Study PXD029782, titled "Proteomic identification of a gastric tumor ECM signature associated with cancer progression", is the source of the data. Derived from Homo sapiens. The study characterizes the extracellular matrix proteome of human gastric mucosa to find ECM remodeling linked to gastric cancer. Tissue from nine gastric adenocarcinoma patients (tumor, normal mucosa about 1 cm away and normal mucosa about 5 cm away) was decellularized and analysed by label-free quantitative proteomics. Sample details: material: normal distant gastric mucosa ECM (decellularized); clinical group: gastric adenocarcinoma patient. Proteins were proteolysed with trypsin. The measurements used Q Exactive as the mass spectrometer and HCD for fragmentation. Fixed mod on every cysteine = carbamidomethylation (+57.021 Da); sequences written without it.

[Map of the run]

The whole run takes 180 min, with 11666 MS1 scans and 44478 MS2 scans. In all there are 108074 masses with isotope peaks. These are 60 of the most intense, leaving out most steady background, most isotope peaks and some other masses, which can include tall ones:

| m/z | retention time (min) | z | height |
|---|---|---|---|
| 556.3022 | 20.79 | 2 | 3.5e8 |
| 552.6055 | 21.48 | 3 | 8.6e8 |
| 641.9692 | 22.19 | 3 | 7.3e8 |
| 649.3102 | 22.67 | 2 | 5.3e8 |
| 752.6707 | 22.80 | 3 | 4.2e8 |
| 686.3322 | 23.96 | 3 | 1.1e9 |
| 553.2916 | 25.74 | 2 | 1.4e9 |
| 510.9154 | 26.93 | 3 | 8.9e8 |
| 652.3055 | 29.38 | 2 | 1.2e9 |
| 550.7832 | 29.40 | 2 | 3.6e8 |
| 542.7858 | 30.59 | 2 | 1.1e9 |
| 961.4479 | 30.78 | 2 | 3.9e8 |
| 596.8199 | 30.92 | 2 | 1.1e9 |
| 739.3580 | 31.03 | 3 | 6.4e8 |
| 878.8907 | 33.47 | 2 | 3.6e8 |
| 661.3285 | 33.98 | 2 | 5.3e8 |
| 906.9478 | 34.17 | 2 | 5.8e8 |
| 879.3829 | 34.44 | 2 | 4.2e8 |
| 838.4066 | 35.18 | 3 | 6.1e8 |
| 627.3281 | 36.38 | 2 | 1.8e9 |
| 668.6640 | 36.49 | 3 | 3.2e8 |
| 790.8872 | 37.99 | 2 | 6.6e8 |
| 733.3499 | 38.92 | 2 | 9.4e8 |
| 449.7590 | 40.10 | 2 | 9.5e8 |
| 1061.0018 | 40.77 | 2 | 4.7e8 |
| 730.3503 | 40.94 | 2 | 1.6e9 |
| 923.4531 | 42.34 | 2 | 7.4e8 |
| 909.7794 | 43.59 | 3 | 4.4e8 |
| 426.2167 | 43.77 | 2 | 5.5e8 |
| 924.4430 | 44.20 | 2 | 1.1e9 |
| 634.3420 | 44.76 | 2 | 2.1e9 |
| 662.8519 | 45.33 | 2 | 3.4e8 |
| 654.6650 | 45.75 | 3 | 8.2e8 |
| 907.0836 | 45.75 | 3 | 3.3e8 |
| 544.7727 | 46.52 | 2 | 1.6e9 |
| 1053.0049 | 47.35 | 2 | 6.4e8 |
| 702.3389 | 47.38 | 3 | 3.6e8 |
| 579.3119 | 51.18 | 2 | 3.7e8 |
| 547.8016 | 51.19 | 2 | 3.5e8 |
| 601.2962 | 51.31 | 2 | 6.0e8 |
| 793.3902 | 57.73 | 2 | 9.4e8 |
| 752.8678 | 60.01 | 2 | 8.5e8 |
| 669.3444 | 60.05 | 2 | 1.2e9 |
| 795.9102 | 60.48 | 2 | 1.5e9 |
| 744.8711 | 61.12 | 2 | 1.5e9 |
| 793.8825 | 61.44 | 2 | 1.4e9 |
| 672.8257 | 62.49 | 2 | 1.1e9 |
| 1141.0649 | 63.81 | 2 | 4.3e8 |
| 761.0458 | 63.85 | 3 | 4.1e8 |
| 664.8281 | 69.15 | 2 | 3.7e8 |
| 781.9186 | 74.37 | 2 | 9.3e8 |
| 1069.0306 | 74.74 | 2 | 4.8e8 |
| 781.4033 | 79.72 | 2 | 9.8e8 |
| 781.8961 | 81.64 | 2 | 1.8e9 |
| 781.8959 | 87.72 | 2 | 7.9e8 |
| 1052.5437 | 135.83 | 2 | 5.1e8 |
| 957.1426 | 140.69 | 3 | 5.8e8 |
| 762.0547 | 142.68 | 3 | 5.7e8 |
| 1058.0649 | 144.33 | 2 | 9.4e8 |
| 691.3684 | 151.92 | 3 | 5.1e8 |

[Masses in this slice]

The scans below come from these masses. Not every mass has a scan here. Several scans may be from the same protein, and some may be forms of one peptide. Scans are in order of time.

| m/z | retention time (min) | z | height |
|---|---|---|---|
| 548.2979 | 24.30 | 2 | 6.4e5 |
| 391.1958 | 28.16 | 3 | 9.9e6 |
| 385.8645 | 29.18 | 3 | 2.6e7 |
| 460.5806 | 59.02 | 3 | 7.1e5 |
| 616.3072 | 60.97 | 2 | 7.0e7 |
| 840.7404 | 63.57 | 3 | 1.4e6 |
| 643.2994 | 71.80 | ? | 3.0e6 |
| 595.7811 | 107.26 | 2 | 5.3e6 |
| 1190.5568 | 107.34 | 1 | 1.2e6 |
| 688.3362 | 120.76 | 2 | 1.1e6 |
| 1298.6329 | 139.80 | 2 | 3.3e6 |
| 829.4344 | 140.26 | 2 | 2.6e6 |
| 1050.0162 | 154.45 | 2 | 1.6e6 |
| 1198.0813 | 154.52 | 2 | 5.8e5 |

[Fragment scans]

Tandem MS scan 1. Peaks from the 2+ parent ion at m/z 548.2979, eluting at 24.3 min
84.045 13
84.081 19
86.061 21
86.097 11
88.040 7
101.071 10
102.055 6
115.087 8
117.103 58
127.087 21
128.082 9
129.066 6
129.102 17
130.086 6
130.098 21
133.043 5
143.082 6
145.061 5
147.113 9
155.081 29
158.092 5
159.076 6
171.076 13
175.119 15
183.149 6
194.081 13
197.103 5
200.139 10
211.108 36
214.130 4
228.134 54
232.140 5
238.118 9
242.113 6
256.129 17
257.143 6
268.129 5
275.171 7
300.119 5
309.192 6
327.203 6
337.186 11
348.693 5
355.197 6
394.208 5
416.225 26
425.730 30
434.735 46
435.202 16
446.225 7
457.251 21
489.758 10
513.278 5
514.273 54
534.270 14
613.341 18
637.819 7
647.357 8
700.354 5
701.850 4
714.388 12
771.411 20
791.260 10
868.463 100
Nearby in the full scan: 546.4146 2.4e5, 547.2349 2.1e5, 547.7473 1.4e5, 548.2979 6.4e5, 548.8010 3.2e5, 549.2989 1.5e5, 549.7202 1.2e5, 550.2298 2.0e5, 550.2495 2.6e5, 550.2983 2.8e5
Possible sequences: {"VQPGTVGPQGR": 0.99}
Assignments:
- y1, 175.119
- y2, 232.140
- y4, 457.251
- y5, 514.273
- y6, 613.341
- y7, 714.388
- y8, 771.411
- y9, 868.463
- y9++, 434.735
- b2, 228.134
- y1-NH3, 158.092
- y2-H2O, 214.130
- y7-H2O++, 348.693
- y9-H2O++, 425.730
- y10-H2O++, 489.758
- b2-NH3, 211.108
- a2, 200.139
- int PG-CO, 127.087
- int PG, 155.081
- int GT, 159.076
- int PGT-H2O, 238.118
- int PGT, 256.129
- int PGTV, 355.197
- imm Q-NH3, 84.045
- imm Q, 101.071

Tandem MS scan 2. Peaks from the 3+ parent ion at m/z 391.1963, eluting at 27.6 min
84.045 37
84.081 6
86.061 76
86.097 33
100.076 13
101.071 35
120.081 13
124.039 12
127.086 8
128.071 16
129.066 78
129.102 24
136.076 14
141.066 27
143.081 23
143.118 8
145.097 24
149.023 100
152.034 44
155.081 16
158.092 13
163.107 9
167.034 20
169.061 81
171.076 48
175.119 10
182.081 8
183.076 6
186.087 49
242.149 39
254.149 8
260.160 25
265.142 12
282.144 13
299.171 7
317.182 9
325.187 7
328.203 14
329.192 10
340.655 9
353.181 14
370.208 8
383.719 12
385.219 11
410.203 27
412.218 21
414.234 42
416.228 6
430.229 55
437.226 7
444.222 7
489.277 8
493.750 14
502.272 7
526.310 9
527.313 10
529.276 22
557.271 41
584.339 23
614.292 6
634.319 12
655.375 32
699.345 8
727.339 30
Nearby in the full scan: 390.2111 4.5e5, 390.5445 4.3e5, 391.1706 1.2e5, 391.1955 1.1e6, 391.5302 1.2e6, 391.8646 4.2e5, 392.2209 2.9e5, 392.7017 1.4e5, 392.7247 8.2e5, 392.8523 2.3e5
Possible sequences: unknown

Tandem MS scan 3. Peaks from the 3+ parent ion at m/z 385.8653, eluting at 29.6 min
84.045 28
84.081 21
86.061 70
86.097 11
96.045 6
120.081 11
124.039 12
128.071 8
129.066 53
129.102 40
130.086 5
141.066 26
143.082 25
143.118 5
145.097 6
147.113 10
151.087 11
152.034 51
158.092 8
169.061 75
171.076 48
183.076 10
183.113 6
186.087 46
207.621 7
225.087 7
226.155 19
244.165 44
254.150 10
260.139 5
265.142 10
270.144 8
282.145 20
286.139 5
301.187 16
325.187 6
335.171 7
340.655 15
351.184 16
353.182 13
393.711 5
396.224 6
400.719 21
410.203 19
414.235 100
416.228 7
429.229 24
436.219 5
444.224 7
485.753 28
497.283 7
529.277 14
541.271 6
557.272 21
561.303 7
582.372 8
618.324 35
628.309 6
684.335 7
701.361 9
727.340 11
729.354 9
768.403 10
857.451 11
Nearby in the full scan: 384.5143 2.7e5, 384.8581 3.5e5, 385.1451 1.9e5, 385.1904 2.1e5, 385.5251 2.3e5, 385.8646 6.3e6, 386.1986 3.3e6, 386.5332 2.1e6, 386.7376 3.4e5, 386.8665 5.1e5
Possible sequences: {"GQP[+15.9949]GVPGVP[+15.9949]GMK": 0.40, "GQP[+15.9949]GVP[+15.9949]GVPGMK": 0.30}
Too few site-determining ions to place the modification firmly.
Assignments (top candidate):
- y1, 147.113
- y3, 335.171
- y7, 701.361
- y7++, 351.184
- y8++, 400.719
- y9, 857.451
- y9++, 429.229
- y10++, 485.753
- b2, 186.087
- y1-H2O, 129.102
- y1-NH3, 130.086
- y2-H2O, 260.139
- y7-NH3, 684.335
- y11-NH3++, 541.271
- b2-NH3, 169.061
- a2, 158.092
- int GVP, 254.150
- int P[+15.9949]GV, 270.144
- imm Q-NH3, 84.045
- imm K-NH3, 84.081

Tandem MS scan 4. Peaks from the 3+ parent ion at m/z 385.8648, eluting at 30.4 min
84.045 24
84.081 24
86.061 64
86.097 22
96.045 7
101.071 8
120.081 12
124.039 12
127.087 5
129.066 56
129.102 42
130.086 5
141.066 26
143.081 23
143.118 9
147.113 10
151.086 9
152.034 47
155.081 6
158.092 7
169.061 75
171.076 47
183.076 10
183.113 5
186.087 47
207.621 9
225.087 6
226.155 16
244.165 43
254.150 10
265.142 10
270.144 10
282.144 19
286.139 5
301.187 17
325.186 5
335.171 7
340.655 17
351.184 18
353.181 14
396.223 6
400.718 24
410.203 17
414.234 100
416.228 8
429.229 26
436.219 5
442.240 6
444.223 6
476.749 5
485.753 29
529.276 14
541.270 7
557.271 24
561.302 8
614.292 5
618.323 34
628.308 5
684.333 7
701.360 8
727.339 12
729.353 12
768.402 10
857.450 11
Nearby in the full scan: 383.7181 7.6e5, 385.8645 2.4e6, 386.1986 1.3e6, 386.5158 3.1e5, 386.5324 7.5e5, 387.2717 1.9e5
Possible sequences: {"GQP[+15.9949]GVPGVP[+15.9949]GMK": 0.30, "GQP[+15.9949]GVP[+15.9949]GVPGMK": 0.25}
Too few site-determining ions to place the modification firmly.
Assignments (top candidate):
- y1, 147.113
- y3, 335.171
- y7, 701.360
- y7++, 351.184
- y8++, 400.718
- y9, 857.450
- y9++, 429.229
- y10++, 485.753
- b2, 186.087
- y1-H2O, 129.102
- y1-NH3, 130.086
- y7-NH3, 684.333
- y11-NH3++, 541.270
- b2-NH3, 169.061
- a2, 158.092
- int GVP, 254.150
- int P[+15.9949]GV, 270.144
- imm Q-NH3, 84.045
- imm K-NH3, 84.081
- imm Q, 101.071

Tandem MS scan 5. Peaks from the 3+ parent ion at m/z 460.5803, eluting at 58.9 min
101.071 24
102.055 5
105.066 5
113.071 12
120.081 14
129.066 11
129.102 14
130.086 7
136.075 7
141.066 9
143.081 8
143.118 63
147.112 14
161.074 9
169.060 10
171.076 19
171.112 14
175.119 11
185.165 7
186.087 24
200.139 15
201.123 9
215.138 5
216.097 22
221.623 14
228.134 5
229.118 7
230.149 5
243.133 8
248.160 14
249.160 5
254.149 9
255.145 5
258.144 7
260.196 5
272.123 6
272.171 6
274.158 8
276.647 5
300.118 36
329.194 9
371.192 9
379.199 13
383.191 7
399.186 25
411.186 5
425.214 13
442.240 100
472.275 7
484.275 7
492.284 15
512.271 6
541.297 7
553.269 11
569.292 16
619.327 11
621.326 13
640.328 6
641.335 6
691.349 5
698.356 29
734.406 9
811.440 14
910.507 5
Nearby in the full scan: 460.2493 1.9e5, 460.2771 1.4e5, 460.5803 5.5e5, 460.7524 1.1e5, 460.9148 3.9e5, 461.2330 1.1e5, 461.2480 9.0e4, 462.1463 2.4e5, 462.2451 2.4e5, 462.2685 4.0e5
Possible sequences: {"GLP[+15.9949]GEVLGAQP[+15.9949]GPR": 0.70}
Assignments:
- y1, 175.119
- y2, 272.171
- y3, 329.194
- y4, 442.240
- y4++, 221.623
- y6, 641.335
- y7, 698.356
- y8, 811.440
- y9, 910.507
- b2, 171.112
- b6, 569.292
- y2-NH3, 255.145
- y4-NH3, 425.214
- y5-NH3, 553.269
- a2, 143.118
- a6, 541.297
- int P[+15.9949]GE, 300.118
- int P[+15.9949]GEV, 399.186
- int P[+15.9949]GEVL, 512.271
- imm Q, 101.071
- imm E, 102.055

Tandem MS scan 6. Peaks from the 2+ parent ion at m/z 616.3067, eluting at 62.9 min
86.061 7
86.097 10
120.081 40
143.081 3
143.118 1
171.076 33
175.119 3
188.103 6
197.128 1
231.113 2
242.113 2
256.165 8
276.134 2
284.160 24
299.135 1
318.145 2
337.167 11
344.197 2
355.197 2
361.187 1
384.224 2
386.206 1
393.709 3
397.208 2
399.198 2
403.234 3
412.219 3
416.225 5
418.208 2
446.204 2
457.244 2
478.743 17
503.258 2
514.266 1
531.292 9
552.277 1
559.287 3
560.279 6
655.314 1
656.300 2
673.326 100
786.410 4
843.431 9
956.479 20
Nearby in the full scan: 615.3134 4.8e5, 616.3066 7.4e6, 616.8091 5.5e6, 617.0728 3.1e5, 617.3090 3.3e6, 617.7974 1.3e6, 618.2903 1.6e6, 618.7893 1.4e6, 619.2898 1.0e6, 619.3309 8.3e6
Possible sequences: {"AGFP[+15.9949]GLP[+15.9949]GSP[+15.9949]GAR": 0.75}
Assignments:
- y1, 175.119
- y4, 416.225
- y5, 503.258
- y6, 560.279
- y7, 673.326
- y7++, 337.167
- y8, 786.410
- y8++, 393.709
- y9, 843.431
- y10, 956.479
- y10++, 478.743
- y11++, 552.277
- b3, 276.134
- b5, 446.204
- b6, 559.287
- y4-NH3, 399.198
- y7-H2O, 655.314
- y7-NH3, 656.300
- a5, 418.208
- a6, 531.292
- int P[+15.9949]G-CO, 143.081
- int P[+15.9949]G, 171.076
- int P[+15.9949]GA, 242.113
- int P[+15.9949]GL, 284.160
- int GFP[+15.9949], 318.145
- int P[+15.9949]GLP[+15.9949], 397.208
- imm L/I, 86.097
- imm F, 120.081

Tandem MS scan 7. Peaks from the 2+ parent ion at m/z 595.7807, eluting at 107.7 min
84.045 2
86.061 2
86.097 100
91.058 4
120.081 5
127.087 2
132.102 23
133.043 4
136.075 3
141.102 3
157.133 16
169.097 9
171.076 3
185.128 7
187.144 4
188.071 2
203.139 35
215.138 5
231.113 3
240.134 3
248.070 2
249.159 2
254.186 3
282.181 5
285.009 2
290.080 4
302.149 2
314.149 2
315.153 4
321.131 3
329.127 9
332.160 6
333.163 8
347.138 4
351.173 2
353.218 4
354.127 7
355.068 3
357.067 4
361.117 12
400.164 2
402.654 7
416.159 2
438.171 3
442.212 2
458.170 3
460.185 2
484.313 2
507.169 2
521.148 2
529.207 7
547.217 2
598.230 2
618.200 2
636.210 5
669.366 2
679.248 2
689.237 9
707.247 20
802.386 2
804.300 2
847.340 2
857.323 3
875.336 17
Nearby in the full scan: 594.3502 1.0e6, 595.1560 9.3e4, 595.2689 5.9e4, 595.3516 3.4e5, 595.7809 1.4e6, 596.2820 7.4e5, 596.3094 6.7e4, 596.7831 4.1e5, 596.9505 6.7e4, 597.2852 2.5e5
Possible sequences: {"CSVCEAPAIAI": 0.99}
Assignments:
- y1, 132.102
- y2, 203.139
- y5, 484.313
- b2, 248.070
- b3, 347.138
- b4, 507.169
- b5, 636.210
- b6, 707.247
- b7, 804.300
- b8, 875.336
- y2-H2O, 185.128
- b3-H2O, 329.127
- b5-H2O, 618.200
- b6-H2O, 689.237
- b8-H2O, 857.323
- a1, 133.043
- a8, 847.340
- int AP-CO, 141.102
- int AP, 169.097
- int APA, 240.134
- int PAI, 282.181
- int CE, 290.080
- int APAI, 353.218
- int CEA, 361.117
- int CEAP, 458.170
- int VCEA, 460.185
- imm E-H2O, 84.045
- imm L/I, 86.097

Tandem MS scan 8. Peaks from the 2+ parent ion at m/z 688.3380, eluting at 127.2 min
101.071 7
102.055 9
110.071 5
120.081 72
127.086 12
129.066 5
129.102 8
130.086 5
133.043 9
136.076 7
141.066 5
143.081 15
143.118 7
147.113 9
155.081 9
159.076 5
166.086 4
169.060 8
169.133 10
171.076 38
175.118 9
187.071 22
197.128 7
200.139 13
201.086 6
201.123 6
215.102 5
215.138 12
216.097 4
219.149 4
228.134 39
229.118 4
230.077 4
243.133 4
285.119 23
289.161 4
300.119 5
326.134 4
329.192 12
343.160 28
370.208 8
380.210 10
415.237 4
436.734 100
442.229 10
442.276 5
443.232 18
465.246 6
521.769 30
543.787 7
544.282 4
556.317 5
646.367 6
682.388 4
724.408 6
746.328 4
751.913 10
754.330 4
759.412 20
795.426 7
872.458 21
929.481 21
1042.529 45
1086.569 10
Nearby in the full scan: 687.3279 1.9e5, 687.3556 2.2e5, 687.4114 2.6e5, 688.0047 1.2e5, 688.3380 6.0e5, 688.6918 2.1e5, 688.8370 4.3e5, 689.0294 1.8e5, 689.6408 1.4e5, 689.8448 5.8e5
Possible sequences: {"EGFP[+15.9949]GP[+15.9949]P[+15.9949]GFIGPR": 0.90}
Assignments:
- y1, 175.118
- y3, 329.192
- y4, 442.276
- y6, 646.367
- y7, 759.412
- y7++, 380.210
- y8, 872.458
- y8++, 436.734
- y9, 929.481
- y9++, 465.246
- y10, 1042.529
- y10++, 521.769
- b2, 187.071
- b2-H2O, 169.060
- a1, 102.055
- a2, 159.076
- int GP-CO, 127.086
- int P[+15.9949]G-CO, 143.081
- int GP, 155.081
- int P[+15.9949]G, 171.076
- imm F, 120.081

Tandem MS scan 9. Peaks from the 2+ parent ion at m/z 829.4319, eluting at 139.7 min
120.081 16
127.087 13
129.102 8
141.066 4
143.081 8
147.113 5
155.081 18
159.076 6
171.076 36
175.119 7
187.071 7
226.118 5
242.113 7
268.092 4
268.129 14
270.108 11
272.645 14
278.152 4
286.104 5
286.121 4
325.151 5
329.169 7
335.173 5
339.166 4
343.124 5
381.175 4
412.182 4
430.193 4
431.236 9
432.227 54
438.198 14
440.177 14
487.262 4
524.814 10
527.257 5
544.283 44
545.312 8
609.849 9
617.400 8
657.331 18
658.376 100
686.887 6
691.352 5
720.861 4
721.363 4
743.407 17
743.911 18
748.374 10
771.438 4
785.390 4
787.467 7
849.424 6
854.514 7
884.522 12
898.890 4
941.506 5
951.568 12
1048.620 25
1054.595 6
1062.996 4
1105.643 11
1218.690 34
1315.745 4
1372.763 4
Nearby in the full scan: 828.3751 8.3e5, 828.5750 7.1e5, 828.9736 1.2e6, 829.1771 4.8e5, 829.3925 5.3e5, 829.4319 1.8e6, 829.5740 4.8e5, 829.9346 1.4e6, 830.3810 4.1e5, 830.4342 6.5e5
Possible sequences: {"GDP[+15.9949]GPP[+15.9949]GPPPVILPGMK": 0.90}
Assignments:
- y1, 147.113
- y2, 278.152
- y3, 335.173
- y4, 432.227
- y5, 545.312
- y8, 854.514
- y9, 951.568
- y10, 1048.620
- y10++, 524.814
- y11, 1105.643
- y12, 1218.690
- y12++, 609.849
- y13, 1315.745
- y13++, 658.376
- y14, 1372.763
- y14++, 686.887
- y15++, 743.407
- b3, 286.104
- b4, 343.124
- b5, 440.177
- y1-H2O, 129.102
- b3-H2O, 268.092
- a5, 412.182
- int GP-CO, 127.087
- int P[+15.9949]G-CO, 143.081
- int GP, 155.081
- int P[+15.9949]G, 171.076
- int P[+15.9949]GP, 268.129
- int PGM, 286.121
- int GPP[+15.9949]G, 325.151
- int P[+15.9949]GPP[+15.9949], 381.175
- int P[+15.9949]GPP[+15.9949]G, 438.198
- int PPPVIL, 617.400
- y15++ iso1, 743.911

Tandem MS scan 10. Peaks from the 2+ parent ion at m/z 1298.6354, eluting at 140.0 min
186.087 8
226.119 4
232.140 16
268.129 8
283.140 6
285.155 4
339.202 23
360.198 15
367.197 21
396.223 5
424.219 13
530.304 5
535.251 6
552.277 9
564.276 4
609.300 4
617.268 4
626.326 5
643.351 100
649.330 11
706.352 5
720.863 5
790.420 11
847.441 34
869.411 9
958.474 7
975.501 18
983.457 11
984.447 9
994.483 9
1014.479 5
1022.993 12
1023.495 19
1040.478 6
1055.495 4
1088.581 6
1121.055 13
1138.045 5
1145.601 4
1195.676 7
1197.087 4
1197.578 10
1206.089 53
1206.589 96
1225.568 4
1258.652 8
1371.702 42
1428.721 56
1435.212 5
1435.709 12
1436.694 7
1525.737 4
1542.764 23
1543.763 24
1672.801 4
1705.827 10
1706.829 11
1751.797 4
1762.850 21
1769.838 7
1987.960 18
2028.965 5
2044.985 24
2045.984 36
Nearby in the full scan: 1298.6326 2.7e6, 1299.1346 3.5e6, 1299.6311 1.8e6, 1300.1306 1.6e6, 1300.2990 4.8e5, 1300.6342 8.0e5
Possible sequences: {"GQP[+15.9949]GPVGPQGYNGP[+15.9949]P[+15.9949]GLQGFP[+15.9949]GLQGR": 0.65}
Assignments:
- y2, 232.140
- y3, 360.198
- y5, 530.304
- y6, 643.351
- y7, 790.420
- y8, 847.441
- y9, 975.501
- y10, 1088.581
- y11, 1145.601
- y12, 1258.652
- y13, 1371.702
- y14, 1428.721
- y15, 1542.764
- y16, 1705.827
- y17, 1762.850
- y19, 1987.960
- y19++, 994.483
- y20, 2044.985
- y20++, 1022.993
- y22++, 1121.055
- y24++, 1206.089
- b2, 186.087
- b6, 552.277
- b7, 609.300
- b8, 706.352
- b13, 1225.568
- y6-NH3, 626.326
- y9-NH3, 958.474
- y15-NH3, 1525.737
- y20-NH3++, 1014.479
- y24-NH3++, 1197.578
- b6-NH3, 535.251
- int PQ, 226.119
- int P[+15.9949]GP, 268.129
- int GPQ, 283.140
- int P[+15.9949]GPV, 367.197
- int P[+15.9949]GPVG, 424.219
- int PQGYNG, 617.268
- y20++ iso1, 1023.495
- y24++ iso1, 1206.589
- y15 iso1, 1543.763
- y16 iso1, 1706.829
- y20 iso1, 2045.984

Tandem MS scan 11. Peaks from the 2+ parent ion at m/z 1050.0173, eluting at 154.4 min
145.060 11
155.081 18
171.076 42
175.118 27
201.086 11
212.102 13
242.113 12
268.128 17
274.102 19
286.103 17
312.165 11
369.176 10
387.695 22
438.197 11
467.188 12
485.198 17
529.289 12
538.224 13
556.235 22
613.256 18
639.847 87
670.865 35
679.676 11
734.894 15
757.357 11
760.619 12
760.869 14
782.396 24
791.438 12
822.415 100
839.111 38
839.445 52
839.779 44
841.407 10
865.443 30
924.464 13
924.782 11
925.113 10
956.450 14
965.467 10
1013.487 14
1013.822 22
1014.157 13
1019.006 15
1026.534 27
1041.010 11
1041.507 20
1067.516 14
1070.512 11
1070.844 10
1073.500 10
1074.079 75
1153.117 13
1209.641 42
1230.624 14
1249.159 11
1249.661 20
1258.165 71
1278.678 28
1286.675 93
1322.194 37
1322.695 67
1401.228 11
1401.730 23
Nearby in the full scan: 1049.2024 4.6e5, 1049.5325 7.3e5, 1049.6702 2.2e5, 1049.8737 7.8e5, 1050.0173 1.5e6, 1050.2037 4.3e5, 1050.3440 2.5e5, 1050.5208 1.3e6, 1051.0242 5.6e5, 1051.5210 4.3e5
Possible sequences: {"GLP[+15.9949]GDAGREGFP[+15.9949]GPP[+15.9949]GFIGPR": 0.35}
Assignments:
- y1, 175.118
- y10, 1026.534
- y12, 1230.624
- y16++, 822.415
- b11, 1073.500
- y3-NH3, 312.165
- y8-NH3, 839.445
- y19-NH3++, 956.450
- b5-H2O, 438.197
- p-H2O++, 1041.010
- p-NH3++, 1041.507

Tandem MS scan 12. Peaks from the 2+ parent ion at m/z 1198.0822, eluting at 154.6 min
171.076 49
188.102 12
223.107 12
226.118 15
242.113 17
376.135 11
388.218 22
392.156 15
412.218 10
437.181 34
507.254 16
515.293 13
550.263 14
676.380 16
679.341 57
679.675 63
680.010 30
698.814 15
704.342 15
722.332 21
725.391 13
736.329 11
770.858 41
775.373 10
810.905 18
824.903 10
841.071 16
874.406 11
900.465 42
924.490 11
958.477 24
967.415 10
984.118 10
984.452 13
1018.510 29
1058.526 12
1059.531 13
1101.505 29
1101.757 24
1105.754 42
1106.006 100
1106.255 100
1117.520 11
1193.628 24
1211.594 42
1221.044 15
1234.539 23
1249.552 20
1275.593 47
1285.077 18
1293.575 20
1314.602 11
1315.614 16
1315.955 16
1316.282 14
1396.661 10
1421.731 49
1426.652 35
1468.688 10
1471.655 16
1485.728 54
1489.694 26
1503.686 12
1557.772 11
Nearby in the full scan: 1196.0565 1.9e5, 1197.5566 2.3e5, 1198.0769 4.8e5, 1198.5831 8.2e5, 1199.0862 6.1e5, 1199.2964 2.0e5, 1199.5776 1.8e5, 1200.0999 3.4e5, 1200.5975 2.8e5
Possible sequences: {"SYWLSTTAPLPMM[+15.9949]PVAEDEIK": 0.35, "SYWLSTTAPLPM[+15.9949]MPVAEDEIK": 0.30, "SYWLSTTAPLP[+15.9949]MMPVAEDEIK": 0.15}
Too few site-determining ions to place the modification firmly.
Assignments (top candidate):
- y6, 704.342
- y8, 900.465
- y11, 1275.593
- y13, 1485.728
- b3, 437.181
- b4, 550.263
- y11-CH4SO, 1211.594
- y13-CH4SO, 1421.731
- a2, 223.107

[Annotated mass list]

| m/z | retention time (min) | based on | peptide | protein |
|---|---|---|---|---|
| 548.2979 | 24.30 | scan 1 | VQPGTVGPQGR | COL4A2 |
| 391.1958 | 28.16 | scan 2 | unknown | - |
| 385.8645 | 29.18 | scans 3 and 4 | GQP[+15.9949]GVPGVP[+15.9949]GMK (only a guess) | COL4A2, if the peptide is right |
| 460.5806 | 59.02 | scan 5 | GLP[+15.9949]GEVLGAQP[+15.9949]GPR (uncertain) | COL4A2, if the peptide is right |
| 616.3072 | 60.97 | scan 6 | AGFP[+15.9949]GLP[+15.9949]GSP[+15.9949]GAR (uncertain) | COL4A2, if the peptide is right |
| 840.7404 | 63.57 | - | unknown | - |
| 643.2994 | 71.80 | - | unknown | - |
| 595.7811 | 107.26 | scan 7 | CSVCEAPAIAI | COL4A2 |
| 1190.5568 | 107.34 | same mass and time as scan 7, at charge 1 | CSVCEAPAIAI | COL4A2 |
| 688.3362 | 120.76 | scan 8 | EGFP[+15.9949]GP[+15.9949]P[+15.9949]GFIGPR | COL4A2 |
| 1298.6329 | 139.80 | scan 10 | GQP[+15.9949]GPVGPQGYNGP[+15.9949]P[+15.9949]GLQGFP[+15.9949]GLQGR (uncertain) | COL4A2, if the peptide is right |
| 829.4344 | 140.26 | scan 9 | GDP[+15.9949]GPP[+15.9949]GPPPVILPGMK | COL4A2 |
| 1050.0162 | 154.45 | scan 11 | GLP[+15.9949]GDAGREGFP[+15.9949]GPP[+15.9949]GFIGPR (only a guess) | COL4A2, if the peptide is right |
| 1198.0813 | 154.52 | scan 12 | SYWLSTTAPLPMM[+15.9949]PVAEDEIK (site uncertain) | COL4A2 |

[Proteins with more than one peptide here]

- Scans 1, 7, 8, 9 and 12: 5 peptides of Collagen alpha-2(IV) chain (COL4A2, P08572). These scans cover residues 728-740, 971-987, 1399-1409, 1564-1584 and 1590-1600 of its 1712 residues. Scans 3, 4, 5, 6, 10 and 11 may belong here too.